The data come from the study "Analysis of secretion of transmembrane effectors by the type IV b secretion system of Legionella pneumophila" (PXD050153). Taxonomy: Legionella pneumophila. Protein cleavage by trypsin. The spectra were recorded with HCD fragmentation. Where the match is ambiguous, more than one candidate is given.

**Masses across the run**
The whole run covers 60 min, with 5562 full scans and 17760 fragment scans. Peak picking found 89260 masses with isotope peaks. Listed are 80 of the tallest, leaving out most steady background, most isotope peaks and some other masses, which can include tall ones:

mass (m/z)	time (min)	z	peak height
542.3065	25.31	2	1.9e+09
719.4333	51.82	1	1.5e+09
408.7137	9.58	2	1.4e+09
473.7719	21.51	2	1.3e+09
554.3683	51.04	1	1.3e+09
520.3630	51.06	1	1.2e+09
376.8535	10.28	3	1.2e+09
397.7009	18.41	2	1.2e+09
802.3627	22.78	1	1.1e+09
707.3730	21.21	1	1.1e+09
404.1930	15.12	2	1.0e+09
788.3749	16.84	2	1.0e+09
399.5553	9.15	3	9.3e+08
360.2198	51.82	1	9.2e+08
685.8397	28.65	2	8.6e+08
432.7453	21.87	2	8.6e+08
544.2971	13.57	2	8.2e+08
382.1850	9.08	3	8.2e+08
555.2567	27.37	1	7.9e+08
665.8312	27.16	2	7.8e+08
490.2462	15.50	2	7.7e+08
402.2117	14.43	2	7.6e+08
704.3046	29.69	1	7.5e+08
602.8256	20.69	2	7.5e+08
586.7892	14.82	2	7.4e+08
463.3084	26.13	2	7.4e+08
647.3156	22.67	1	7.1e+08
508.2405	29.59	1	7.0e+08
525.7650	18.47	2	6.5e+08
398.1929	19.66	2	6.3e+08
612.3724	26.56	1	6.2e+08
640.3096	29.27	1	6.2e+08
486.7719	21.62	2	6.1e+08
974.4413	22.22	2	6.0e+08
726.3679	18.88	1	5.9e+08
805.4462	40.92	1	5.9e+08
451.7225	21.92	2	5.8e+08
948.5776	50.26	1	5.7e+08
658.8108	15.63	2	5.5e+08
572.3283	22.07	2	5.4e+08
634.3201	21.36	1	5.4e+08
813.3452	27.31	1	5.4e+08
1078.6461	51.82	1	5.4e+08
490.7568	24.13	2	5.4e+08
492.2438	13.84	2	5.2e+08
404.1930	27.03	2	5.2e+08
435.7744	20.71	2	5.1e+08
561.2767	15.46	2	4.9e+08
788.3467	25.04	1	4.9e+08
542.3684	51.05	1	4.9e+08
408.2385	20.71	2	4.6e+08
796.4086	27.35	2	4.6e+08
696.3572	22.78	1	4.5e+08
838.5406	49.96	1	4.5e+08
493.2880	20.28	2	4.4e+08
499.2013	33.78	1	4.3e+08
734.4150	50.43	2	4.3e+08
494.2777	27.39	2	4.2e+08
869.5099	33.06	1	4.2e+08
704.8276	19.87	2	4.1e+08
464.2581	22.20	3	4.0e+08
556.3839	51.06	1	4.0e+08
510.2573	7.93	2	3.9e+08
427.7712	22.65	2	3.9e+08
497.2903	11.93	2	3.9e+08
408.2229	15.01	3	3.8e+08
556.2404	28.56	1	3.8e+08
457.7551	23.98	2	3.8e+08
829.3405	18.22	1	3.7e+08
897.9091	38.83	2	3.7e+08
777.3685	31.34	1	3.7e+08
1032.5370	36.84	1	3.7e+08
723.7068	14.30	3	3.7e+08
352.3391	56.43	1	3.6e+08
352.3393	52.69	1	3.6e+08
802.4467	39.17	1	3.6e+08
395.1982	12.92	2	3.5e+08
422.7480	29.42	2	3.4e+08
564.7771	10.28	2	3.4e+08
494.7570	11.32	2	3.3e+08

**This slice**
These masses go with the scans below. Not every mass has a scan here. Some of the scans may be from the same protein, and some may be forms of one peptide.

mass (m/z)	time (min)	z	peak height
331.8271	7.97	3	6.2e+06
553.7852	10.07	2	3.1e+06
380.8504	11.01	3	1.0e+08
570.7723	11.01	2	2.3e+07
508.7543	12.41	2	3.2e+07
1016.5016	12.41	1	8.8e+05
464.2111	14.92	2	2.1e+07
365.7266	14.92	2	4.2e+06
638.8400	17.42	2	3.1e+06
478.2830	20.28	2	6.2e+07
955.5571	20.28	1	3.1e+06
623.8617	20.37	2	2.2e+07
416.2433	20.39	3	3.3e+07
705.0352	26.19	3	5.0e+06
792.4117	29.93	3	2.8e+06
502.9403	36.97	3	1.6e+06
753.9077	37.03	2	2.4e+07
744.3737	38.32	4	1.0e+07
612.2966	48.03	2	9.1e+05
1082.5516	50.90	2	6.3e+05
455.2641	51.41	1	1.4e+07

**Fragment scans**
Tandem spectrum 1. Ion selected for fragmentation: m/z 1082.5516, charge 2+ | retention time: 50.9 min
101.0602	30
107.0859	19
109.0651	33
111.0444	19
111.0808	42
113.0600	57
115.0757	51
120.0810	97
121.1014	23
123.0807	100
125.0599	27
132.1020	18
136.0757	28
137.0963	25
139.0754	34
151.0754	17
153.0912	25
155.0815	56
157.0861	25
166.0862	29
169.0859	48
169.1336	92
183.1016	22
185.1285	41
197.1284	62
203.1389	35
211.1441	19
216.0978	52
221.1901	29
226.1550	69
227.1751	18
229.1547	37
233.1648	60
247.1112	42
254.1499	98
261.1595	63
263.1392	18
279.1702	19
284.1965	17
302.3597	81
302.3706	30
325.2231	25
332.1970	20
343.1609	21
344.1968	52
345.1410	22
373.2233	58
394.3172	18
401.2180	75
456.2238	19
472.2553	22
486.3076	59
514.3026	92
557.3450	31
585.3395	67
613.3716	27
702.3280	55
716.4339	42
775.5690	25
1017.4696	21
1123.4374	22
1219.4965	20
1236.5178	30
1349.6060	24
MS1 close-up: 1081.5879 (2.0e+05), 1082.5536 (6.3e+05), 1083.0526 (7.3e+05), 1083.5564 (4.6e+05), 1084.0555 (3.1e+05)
Interpreted peaks:
mz,ion
120.0810,imm. F
132.1020,y1
185.1285,y2-H2O
203.1389,y2
216.0978,b2
345.1410,b3
716.4339,y7
1123.4374,b9
1219.4965,b10-NH3
1236.5178,b10
1349.6060,b11
Best hit: NTEFEC[+57.0215]LNDLLVGPVFIAL (90%)

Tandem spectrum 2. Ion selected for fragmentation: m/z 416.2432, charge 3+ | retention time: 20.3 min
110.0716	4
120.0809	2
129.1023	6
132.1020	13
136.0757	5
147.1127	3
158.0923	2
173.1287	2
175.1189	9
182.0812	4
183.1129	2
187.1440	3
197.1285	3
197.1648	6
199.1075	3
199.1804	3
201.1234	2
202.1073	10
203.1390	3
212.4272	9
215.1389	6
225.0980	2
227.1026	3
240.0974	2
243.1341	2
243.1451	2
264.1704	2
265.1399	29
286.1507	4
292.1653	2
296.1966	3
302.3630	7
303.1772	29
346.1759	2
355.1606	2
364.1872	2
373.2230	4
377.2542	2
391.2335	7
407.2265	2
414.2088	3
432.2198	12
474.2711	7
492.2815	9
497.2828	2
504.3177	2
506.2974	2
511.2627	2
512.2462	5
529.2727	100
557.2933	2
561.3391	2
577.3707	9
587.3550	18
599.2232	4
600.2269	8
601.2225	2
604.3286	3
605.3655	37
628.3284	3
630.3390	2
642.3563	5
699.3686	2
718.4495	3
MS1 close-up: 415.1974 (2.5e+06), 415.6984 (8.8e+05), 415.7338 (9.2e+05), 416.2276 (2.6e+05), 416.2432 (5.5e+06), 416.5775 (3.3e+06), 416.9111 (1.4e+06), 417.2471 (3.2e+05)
Interpreted peaks:
mz,ion
136.0757,imm. Y
158.0923,y1-NH3
173.1287,int VT-CO
175.1189,y1
183.1129,int VT-H2O
187.1440,int TI-CO
197.1285,int TI-H2O
199.1075,int PE-CO
201.1234,int VT
215.1389,int TI
227.1026,int PE
264.1704,a2
265.1399,y4 2+
286.1507,y2-NH3
292.1653,b2
303.1772,y2
346.1759,int YVT-H2O
355.1606,int PEQ
364.1872,int YVT
373.2230,b3-H2O
391.2335,b3
414.2088,y3-H2O
432.2198,y3
474.2711,b4-H2O
492.2815,b4
511.2627,y4-H2O
512.2462,y4-NH3
529.2727,y4
577.3707,a5
587.3550,b5-H2O
605.3655,b5
642.3563,y5
718.4495,b6
Best hit: KYVTILPEQR (99%)

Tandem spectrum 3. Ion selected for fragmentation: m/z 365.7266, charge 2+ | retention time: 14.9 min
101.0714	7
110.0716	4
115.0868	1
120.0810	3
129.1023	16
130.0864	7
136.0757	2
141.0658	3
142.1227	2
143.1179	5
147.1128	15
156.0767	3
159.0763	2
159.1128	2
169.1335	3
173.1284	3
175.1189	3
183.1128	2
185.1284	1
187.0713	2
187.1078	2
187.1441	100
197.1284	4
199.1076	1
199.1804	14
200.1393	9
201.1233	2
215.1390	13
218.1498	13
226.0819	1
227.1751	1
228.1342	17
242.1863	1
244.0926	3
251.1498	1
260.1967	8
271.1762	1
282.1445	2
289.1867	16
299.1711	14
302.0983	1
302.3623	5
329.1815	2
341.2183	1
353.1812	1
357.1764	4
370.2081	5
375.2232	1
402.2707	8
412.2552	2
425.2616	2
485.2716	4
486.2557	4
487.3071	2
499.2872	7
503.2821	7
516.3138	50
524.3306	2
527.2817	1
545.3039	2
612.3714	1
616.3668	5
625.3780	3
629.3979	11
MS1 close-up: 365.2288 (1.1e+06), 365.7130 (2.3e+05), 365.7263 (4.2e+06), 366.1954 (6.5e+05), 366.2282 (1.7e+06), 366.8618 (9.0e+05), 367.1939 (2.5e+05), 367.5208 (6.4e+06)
Interpreted peaks:
mz,ion
129.1023,y1-H2O
130.0864,y1-NH3
147.1128,y1
185.1284,int LA
187.1441,a2
197.1284,b2-H2O
200.1393,y2-H2O
201.1233,y2-NH3
215.1390,b2
218.1498,y2
228.1342,int LN
271.1762,y3-H2O
289.1867,y3
299.1711,int NLA
329.1815,b3
341.2183,int LNL
370.2081,int NLAA
402.2707,y4
412.2552,int LNLA
499.2872,y5-NH3
516.3138,y5
612.3714,y6-NH3
629.3979,y6
Best hit: TLNLAAK (99%)

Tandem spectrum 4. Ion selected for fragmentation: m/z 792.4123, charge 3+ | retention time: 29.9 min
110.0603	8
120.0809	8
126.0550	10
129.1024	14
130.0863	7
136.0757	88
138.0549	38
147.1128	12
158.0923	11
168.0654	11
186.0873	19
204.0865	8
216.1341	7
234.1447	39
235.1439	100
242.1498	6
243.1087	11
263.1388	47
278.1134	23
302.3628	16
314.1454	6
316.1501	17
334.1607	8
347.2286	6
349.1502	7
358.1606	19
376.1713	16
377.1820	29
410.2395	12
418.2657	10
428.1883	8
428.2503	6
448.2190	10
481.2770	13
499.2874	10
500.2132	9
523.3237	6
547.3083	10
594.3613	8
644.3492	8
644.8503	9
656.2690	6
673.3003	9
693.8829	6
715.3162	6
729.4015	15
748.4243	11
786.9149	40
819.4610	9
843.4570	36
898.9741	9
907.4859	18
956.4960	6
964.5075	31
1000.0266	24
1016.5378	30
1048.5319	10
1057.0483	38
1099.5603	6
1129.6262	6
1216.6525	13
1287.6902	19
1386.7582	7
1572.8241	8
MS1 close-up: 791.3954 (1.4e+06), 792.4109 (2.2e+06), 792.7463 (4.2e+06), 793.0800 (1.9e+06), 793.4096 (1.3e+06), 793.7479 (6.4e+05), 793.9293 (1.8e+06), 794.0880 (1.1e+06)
Interpreted peaks:
mz,ion
129.1024,y1-H2O
130.0863,y1-NH3
136.0757,imm. Y
147.1128,y1
158.0923,int NA-CO
186.0873,int NA
216.1341,y2-H2O
234.1447,y2
235.1439,a2
242.1498,int QI
243.1087,int NQ
263.1388,b2
278.1134,int YN
314.1454,int ANQ
347.2286,y3
349.1502,int YNA
377.1820,b3
418.2657,y4
428.1883,int NANQ
448.2190,b4
547.3083,y5
644.3492,y12 2+
644.8503,y12 2+ M+1
673.3003,b6-NH3
693.8829,y13 2+
729.4015,y14 2+
786.9149,y15 2+
843.4570,y16 2+
898.9741,y17-NH3 2+
907.4859,y17 2+
964.5075,y18 2+
1000.0266,y19 2+
1016.5378,y9
1048.5319,y20-NH3 2+
1057.0483,y20 2+
1129.6262,y10
1216.6525,y11
1287.6902,y12
1386.7582,y13
1572.8241,y15
Best hit: VYNANQIDAVASLPTRDEAISK (99%)

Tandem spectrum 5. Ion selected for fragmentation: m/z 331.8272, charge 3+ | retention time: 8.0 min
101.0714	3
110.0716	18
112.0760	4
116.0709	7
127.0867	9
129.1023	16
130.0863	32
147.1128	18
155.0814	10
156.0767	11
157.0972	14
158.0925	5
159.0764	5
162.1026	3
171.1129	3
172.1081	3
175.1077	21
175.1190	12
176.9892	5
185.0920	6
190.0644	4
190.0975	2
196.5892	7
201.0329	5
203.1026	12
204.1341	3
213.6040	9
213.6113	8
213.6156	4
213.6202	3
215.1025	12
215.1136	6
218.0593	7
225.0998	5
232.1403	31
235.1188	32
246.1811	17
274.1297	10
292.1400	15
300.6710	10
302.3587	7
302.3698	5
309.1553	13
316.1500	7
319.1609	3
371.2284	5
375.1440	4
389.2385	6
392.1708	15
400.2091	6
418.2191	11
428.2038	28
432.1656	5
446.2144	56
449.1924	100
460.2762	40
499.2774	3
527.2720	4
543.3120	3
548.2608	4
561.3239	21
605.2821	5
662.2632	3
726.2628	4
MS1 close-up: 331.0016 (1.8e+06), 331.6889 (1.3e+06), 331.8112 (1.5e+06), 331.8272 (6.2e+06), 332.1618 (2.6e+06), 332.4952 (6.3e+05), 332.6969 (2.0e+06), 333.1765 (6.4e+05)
Interpreted peaks:
mz,ion
110.0716,imm. H
127.0867,int PG-CO
129.1023,int GV-CO
155.0814,int PG
157.0972,int GV
158.0925,y1-NH3
175.1190,y1
190.0644,int GC[+57.0215]-CO
196.5892,y3 2+
215.1136,y2-NH3
218.0593,int GC[+57.0215]
225.0998,y4 2+
232.1403,y2
235.1188,b2
274.1297,b3-H2O
292.1400,b3
309.1553,int PGPG
375.1440,y3-NH3
392.1708,y3
418.2191,a5
428.2038,b5-H2O
432.1656,y4-NH3
446.2144,b5
449.1924,y4
527.2720,b6-H2O
548.2608,y5
605.2821,y6
Best hit: HPGPGVGC[+57.0215]GR (99%)

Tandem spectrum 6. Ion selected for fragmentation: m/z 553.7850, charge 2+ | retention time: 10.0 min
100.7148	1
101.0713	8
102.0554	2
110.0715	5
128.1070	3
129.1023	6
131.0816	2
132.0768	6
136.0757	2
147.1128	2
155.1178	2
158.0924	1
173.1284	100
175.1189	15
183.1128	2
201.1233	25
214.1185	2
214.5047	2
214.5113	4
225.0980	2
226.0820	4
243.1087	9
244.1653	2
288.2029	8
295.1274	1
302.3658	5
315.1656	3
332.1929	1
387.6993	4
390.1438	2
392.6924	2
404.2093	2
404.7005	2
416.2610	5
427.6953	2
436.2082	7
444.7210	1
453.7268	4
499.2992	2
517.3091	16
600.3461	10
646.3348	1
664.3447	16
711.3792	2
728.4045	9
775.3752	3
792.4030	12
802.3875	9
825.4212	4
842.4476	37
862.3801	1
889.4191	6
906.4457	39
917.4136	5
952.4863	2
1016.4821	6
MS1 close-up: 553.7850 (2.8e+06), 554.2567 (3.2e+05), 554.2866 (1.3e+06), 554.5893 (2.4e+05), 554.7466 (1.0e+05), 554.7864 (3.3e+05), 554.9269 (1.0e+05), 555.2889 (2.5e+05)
Interpreted peaks:
mz,ion
101.0713,imm. Q
158.0924,y1-NH3
173.1284,a2
175.1189,y1
183.1128,b2-H2O
201.1233,b2
214.1185,int VN
243.1087,int NQ
288.2029,y2
315.1656,b3
387.6993,y6-H2O 2+
390.1438,int NQM[+15.9949]
416.2610,y3
444.7210,y7-H2O 2+
453.7268,y7 2+
499.2992,y4-H2O
517.3091,y4
600.3461,y5-CH4SO
646.3348,y5-H2O
664.3447,y5
728.4045,y6-CH4SO
775.3752,y6-NH3
792.4030,y6
842.4476,y7-CH4SO
889.4191,y7-NH3
906.4457,y7
Best hit: TVNQM[+15.9949]TQLR (99%)

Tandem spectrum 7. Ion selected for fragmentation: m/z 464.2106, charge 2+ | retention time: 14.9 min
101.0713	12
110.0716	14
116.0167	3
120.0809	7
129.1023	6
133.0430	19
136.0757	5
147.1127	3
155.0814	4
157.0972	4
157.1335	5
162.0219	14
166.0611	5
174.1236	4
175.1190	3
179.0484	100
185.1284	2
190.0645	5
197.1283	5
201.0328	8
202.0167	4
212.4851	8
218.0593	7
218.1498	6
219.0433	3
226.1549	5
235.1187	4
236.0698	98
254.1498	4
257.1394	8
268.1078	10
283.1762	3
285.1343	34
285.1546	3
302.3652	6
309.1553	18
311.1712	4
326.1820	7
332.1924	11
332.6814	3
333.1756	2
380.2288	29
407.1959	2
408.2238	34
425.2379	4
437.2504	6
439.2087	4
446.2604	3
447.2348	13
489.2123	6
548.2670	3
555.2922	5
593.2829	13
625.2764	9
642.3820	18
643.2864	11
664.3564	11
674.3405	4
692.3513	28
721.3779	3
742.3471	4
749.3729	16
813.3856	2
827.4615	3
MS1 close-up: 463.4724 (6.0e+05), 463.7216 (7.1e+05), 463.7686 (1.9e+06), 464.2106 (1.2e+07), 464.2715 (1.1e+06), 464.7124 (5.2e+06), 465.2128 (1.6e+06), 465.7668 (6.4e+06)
Interpreted peaks:
mz,ion
110.0716,imm. H
120.0809,imm. F
129.1023,int GV-CO
133.0430,imm. C(cam)
155.0814,int PG
157.0972,int GV
179.0484,y1
218.0593,y2-H2O
235.1187,int HP
236.0698,y2
254.1498,int PGV
257.1394,a2
285.1343,b2
309.1553,int PGPG
311.1712,int GPGV
408.2238,int PGPGV
439.2087,b4
489.2123,y5
593.2829,b6
643.2864,y7
664.3564,a7
674.3405,b7-H2O
692.3513,b7
721.3779,a8
749.3729,b8
Best hit: FHPGPGVGC[+57.0215] (99%)

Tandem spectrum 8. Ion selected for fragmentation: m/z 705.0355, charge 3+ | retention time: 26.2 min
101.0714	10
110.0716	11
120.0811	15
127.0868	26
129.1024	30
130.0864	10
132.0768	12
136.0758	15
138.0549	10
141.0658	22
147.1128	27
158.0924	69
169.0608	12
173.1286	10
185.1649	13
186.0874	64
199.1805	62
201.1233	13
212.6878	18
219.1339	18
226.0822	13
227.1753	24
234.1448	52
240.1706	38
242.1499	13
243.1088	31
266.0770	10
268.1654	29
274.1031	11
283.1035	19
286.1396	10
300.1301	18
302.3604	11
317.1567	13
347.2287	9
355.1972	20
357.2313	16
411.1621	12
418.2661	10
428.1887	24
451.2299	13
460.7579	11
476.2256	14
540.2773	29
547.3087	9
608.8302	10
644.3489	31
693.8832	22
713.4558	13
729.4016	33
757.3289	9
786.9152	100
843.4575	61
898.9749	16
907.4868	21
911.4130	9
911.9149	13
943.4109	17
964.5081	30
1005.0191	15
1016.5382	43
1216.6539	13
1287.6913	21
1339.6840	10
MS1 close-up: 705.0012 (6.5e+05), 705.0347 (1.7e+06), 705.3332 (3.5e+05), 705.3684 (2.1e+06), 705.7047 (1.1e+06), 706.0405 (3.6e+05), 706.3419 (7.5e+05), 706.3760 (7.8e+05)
Relative to scan 4, this peptide measures about 262.13 Da lighter. Shared peaks include that scan's y12, y12 2+, y13 2+, y14 2+, y15 2+, y16 2+, y17 2+ and y18 2+. Shifted by that mass: scan 4's b4 to 186.0874 (b2 here).
Interpreted peaks:
mz,ion
101.0714,imm. Q
129.1024,y1-H2O
130.0864,y1-NH3
147.1128,y1
158.0924,a2
169.0608,b2-NH3
186.0874,b2
201.1233,y4-NH3 2+
234.1448,y2
242.1499,int QI
243.1088,int NQ
283.1035,b3-NH3
286.1396,int DAV
300.1301,b3
347.2287,y3
411.1621,b4-NH3
418.2661,y4
428.1887,b4
547.3087,y5
608.8302,y11 2+
644.3489,y12 2+
693.8832,y13 2+
729.4016,y14 2+
786.9152,y15 2+
843.4575,y16 2+
898.9749,y17-NH3 2+
907.4868,y17 2+
964.5081,y18 2+
1016.5382,y9
1216.6539,y11
1287.6913,y12
Best hit: NANQIDAVASLPTRDEAISK (99%)

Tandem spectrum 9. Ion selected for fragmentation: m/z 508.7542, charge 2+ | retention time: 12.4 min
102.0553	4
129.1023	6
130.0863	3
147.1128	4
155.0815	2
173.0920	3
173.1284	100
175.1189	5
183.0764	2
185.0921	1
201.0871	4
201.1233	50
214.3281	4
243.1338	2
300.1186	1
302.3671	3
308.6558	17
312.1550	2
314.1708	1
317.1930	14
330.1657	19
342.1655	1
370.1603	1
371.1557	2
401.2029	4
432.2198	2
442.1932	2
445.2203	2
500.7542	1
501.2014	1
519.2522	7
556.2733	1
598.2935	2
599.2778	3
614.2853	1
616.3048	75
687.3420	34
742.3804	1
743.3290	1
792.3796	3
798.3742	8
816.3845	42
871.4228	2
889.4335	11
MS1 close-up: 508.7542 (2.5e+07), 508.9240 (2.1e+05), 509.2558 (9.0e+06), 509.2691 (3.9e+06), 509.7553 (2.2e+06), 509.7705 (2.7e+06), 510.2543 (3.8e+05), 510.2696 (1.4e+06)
Interpreted peaks:
mz,ion
102.0553,imm. E
173.0920,int EA-CO
173.1284,a2
175.1189,y1
183.0764,int EA-H2O
185.0921,int PS
201.0871,int EA
201.1233,b2
243.1338,int LE
300.1186,int PSD
308.6558,y6 2+
312.1550,b3-H2O
314.1708,int LEA
317.1930,y3
330.1657,b3
371.1557,int APSD
401.2029,b4
432.2198,y4
442.1932,int PSDAA
519.2522,y5
598.2935,y6-H2O
599.2778,y6-NH3
616.3048,y6
687.3420,y7
798.3742,y8-H2O
816.3845,y8
Best hit: SLEAPSDAAR (99%)

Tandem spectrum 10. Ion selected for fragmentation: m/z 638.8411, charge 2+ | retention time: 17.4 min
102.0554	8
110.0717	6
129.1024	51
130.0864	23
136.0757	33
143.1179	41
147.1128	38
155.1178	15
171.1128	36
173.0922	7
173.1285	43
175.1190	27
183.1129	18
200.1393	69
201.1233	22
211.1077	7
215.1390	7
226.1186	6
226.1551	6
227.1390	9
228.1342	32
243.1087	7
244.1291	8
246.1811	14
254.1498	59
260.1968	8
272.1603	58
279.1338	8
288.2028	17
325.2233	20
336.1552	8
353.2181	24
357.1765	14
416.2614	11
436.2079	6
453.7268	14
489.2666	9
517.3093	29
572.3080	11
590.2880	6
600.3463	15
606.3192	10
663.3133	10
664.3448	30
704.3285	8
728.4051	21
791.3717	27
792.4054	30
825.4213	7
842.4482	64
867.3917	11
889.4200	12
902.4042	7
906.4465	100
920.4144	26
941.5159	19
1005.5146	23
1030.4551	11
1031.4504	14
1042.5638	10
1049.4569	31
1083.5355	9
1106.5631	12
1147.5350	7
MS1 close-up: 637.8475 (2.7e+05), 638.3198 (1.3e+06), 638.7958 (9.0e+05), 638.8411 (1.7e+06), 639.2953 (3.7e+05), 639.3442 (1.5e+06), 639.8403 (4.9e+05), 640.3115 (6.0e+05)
Compared with scan 6, the neutral mass is about 170.11 Da heavier. Recurring here: scan 6's y1, y2, y3, y4, y5, y6, y7 and y7 2+.
Interpreted peaks:
mz,ion
143.1179,a2
171.1128,b2
175.1190,y1
254.1498,b3-H2O
272.1603,b3
288.2028,y2
353.2181,b4-H2O
416.2614,y3
453.7268,y7 2+
517.3093,y4
600.3463,y5-CH4SO
664.3448,y5
728.4051,y6-CH4SO
792.4054,y6
842.4482,y7-CH4SO
889.4200,y7-NH3
906.4465,y7
941.5159,y8-CH4SO
1005.5146,y8
1042.5638,y9-CH4SO
1106.5631,y9
Best hit: GLTVNQM[+15.9949]TQLR (99%)
Looks chimeric with: KDVM[+15.9949]VDYYVK/2 at m/z 638.32, with y1 147.1128, b2 244.1291, y2 246.1811, y4 572.3080, b6 704.3285, b7 867.3917, b8 1030.4551, y9 1147.5350

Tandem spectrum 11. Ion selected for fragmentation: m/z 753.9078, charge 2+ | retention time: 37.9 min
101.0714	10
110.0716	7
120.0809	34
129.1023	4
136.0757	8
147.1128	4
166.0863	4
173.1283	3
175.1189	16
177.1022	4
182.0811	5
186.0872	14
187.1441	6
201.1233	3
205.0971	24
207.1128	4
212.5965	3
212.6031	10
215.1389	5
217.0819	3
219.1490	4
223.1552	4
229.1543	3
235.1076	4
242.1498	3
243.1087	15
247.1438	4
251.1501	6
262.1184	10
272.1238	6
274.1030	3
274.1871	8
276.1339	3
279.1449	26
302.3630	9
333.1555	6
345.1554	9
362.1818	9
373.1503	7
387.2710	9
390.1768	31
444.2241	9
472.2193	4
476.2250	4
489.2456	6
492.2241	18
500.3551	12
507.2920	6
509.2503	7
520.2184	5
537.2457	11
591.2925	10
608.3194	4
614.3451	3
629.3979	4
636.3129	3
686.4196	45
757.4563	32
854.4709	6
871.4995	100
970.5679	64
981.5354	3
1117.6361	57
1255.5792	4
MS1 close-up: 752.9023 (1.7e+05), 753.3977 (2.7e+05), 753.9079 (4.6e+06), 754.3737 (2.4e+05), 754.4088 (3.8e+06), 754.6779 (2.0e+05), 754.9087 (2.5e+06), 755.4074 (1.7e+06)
Interpreted peaks:
mz,ion
101.0714,imm. Q
120.0809,imm. F
175.1189,y1
177.1022,a2
186.0872,int GQ
205.0971,b2
219.1490,int FV-CO
243.1087,int GGQ
247.1438,int FV
262.1184,b3
274.1871,y2
276.1339,int QF
333.1555,int GQF
362.1818,a4
373.1503,b4-NH3
387.2710,y3
390.1768,b4
489.2456,int QFVN
500.3551,y4
509.2503,a5
520.2184,b5-NH3
537.2457,b5
608.3194,a6
614.3451,y11-H2O 2+
629.3979,y5
636.3129,b6
686.4196,y6
757.4563,y7
854.4709,y8-NH3
871.4995,y8
970.5679,y9
1117.6361,y10
Best hit: FGGQFVNAGEIIVR (99%)

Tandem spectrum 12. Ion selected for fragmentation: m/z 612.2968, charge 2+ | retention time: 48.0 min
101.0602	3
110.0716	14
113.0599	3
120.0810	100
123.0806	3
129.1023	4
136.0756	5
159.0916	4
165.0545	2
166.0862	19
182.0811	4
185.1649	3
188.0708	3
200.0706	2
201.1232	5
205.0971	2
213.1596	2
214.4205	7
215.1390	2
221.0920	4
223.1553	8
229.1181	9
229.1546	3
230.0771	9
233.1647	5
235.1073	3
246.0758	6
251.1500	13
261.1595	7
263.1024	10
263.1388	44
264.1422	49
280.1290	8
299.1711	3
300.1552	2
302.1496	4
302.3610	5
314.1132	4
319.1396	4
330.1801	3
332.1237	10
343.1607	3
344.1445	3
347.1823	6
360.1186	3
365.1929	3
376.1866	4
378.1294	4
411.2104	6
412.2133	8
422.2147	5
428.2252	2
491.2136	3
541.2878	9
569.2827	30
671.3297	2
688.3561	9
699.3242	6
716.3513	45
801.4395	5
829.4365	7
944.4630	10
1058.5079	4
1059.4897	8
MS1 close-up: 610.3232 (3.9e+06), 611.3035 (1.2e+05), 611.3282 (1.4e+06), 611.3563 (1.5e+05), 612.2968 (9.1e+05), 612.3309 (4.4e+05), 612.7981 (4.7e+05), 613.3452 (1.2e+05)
Interpreted peaks:
mz,ion
110.0716,imm. H
120.0810,imm. F
166.0862,y1
201.1232,int LD-CO
205.0971,int GF
223.1553,a2
229.1181,int LD
230.0771,int DN
233.1647,int FL-CO
251.1500,b2
261.1595,int FL
263.1024,y2-NH3
280.1290,y2
319.1396,int NGF
343.1607,int LDN
347.1823,b3-H2O
365.1929,b3
376.1866,int FLD
378.1294,y3-NH3
422.2147,b4
491.2136,y4-NH3
541.2878,a5
569.2827,b5
688.3561,a6
699.3242,b6-NH3
716.3513,b6
801.4395,a7
829.4365,b7
944.4630,b8
1058.5079,b9
Best hit: HLNGFFLDNF (99%)

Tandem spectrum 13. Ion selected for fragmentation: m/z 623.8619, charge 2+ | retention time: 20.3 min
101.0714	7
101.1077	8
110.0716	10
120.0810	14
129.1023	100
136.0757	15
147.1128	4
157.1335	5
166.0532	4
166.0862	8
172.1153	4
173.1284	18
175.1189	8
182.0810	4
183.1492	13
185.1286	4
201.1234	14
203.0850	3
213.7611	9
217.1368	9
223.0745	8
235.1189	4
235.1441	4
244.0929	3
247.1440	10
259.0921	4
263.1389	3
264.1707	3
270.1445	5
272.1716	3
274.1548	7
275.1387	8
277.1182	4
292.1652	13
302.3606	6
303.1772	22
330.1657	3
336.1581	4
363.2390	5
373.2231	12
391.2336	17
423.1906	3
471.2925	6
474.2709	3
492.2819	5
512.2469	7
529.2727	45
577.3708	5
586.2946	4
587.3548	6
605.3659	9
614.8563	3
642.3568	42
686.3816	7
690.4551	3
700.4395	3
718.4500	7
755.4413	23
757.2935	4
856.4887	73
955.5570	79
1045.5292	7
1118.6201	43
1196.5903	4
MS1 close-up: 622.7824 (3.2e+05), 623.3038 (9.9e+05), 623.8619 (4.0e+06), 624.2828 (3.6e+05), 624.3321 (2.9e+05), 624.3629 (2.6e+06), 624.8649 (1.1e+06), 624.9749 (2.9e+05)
The same neutral mass as scan 2, at another charge and at about the same time. The peaks in common include that scan's b3, b4, b5, b6, y1, y2, y4 and y5.
Interpreted peaks:
mz,ion
101.0714,imm. Q
101.1077,a1
136.0757,imm. Y
173.1284,int VT-CO
175.1189,y1
201.1234,int VT
235.1441,int YV-CO
263.1389,int YV
264.1707,a2
274.1548,b2-H2O
275.1387,b2-NH3
292.1652,b2
303.1772,y2
363.2390,a3
373.2231,b3-H2O
391.2336,b3
474.2709,b4-H2O
492.2819,b4
512.2469,y4-NH3
529.2727,y4
577.3708,a5
587.3548,b5-H2O
605.3659,b5
614.8563,parent-H2O 2+
642.3568,y5
690.4551,a6
700.4395,b6-H2O
718.4500,b6
755.4413,y6
856.4887,y7
955.5570,y8
1118.6201,y9
Best hit: KYVTILPEQR (99%)

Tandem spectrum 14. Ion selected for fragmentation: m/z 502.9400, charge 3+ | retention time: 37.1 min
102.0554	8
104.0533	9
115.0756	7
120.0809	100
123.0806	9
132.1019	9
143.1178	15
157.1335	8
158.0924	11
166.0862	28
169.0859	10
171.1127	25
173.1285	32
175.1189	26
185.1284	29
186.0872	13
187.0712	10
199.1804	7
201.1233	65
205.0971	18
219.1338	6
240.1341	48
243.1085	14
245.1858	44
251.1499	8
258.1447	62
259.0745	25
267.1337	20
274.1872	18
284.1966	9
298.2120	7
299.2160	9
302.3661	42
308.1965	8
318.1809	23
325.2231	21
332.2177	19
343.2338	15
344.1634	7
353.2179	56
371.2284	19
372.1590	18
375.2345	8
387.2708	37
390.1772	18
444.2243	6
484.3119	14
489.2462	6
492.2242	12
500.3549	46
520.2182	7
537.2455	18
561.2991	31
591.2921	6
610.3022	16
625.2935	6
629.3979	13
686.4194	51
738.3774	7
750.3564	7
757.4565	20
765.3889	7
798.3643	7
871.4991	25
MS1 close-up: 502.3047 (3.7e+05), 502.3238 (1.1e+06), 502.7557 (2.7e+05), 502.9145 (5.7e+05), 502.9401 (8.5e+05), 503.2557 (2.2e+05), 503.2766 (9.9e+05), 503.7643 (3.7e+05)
The same neutral mass as scan 11, in a different charge state. The peaks in common include that scan's y1, y2, y3, y4, y5, y6, y7 and y8.
Interpreted peaks:
mz,ion
102.0554,imm. E
120.0809,imm. F
158.0924,y1-NH3
175.1189,y1
205.0971,b2
243.1085,int GGQ
274.1872,y2
387.2708,y3
390.1772,b4
489.2462,int QFVN
500.3549,y4
520.2182,b5-NH3
537.2455,b5
629.3979,y5
686.4194,y6
750.3564,b7
757.4565,y7
871.4991,y8
Best hit: FGGQFVNAGEIIVR (99%)

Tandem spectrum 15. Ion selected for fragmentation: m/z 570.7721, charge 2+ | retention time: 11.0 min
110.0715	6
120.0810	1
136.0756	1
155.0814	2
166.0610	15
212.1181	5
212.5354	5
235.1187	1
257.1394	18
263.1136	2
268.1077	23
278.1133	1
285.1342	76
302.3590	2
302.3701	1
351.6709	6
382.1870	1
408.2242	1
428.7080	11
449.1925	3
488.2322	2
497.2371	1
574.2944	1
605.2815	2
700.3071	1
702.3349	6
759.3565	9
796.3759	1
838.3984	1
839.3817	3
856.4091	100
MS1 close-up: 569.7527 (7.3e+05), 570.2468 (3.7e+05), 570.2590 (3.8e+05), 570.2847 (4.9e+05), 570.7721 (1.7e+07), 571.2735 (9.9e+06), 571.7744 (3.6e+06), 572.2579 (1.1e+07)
Compared with scan 5, this peptide measures about 147.07 Da heavier. Shared peaks include scan 5's y4 and y6. Shifted by that mass: scan 5's b2 to 382.1870 (b3 here).
Interpreted peaks:
mz,ion
110.0715,imm. H
120.0810,imm. F
155.0814,int PG
235.1187,int HP
257.1394,a2
285.1342,b2
351.6709,y7 2+
382.1870,b3
408.2242,int PGPGV
428.7080,y9 2+
449.1925,y4
497.2371,y10 2+
605.2815,y6
702.3349,y7
759.3565,y8
839.3817,y9-NH3
856.4091,y9
Best hit: FHPGPGVGC[+57.0215]GR (99%)

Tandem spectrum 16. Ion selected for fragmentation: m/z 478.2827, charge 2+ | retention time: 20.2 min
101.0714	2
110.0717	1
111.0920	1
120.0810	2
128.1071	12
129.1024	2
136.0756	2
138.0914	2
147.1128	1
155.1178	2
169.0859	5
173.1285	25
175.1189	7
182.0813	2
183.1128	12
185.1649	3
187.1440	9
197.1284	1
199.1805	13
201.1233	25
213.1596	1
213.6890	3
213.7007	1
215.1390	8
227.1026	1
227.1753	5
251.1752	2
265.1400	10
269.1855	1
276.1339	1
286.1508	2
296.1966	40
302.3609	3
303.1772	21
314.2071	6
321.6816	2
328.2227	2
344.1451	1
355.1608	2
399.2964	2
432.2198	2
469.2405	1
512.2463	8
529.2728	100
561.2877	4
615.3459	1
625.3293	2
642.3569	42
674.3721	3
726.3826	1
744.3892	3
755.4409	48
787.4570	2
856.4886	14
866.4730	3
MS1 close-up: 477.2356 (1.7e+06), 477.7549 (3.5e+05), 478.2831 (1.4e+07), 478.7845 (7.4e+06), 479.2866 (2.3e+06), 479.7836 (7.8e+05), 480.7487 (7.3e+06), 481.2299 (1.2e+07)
Compared with scan 2, the neutral mass is about 291.16 Da lighter. Shared peaks include that scan's y1, y2, y3, y4, y4 2+ and y5. Moved by the same mass: that scan's b4 to 201.1233 (b2 here), b5 to 314.2071 (b3 here).
Interpreted peaks:
mz,ion
101.0714,imm. Q
173.1285,a2
175.1189,y1
183.1128,b2-H2O
187.1440,int TI-CO
197.1284,int TI-H2O
199.1805,int IL-CO
201.1233,b2
215.1390,int TI
227.1026,int PE
227.1753,int IL
265.1400,y4 2+
286.1508,y2-NH3
296.1966,b3-H2O
303.1772,y2
314.2071,b3
321.6816,y5 2+
328.2227,int TIL
355.1608,int PEQ
432.2198,y3
512.2463,y4-NH3
529.2728,y4
625.3293,y5-NH3
642.3569,y5
755.4409,y6
856.4886,y7
Best hit: VTILPEQR (99%)

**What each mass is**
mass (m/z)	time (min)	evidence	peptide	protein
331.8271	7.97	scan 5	HPGPGVGC[+57.0215]GR	rpmA
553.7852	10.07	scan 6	TVNQM[+15.9949]TQLR	rplJ
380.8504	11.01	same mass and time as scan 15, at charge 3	FHPGPGVGC[+57.0215]GR	rpmA
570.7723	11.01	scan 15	FHPGPGVGC[+57.0215]GR	rpmA
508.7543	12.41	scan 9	SLEAPSDAAR	rplJ
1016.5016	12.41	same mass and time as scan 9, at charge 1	SLEAPSDAAR	rplJ
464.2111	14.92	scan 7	FHPGPGVGC[+57.0215]	rpmA
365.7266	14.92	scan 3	TLNLAAK	rplJ
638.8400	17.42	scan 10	GLTVNQM[+15.9949]TQLR	rplJ
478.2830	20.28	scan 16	VTILPEQR	rpmA
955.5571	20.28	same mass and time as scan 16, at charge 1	VTILPEQR	rpmA
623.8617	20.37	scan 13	KYVTILPEQR	rpmA
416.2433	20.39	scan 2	KYVTILPEQR	rpmA
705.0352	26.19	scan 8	NANQIDAVASLPTRDEAISK	rplJ
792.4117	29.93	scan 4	VYNANQIDAVASLPTRDEAISK	rplJ
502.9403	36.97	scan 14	FGGQFVNAGEIIVR	rpmA
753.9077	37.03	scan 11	FGGQFVNAGEIIVR	rpmA
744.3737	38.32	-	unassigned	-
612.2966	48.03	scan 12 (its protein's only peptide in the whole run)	HLNGFFLDNF	omp28 (rests on one peptide)
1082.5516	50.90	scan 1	NTEFEC[+57.0215]LNDLLVGPVFIAL	rplJ
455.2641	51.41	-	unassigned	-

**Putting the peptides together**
- Scans 1, 3, 4, 6, 8, 9 and 10: 7 peptides of Large ribosomal subunit protein uL10 (rplJ, Q5ZYQ2). These scans cover residues 2-8, 32-42, 66-94 and 117-138 of its 177 residues.
- Scans 2, 5, 7, 11, 13, 14, 15 and 16: 6 peptides of Large ribosomal subunit protein bL27 (rpmA, Q5ZS69). These scans cover residues 26-39, 45-55 and 78-87 of its 92 residues.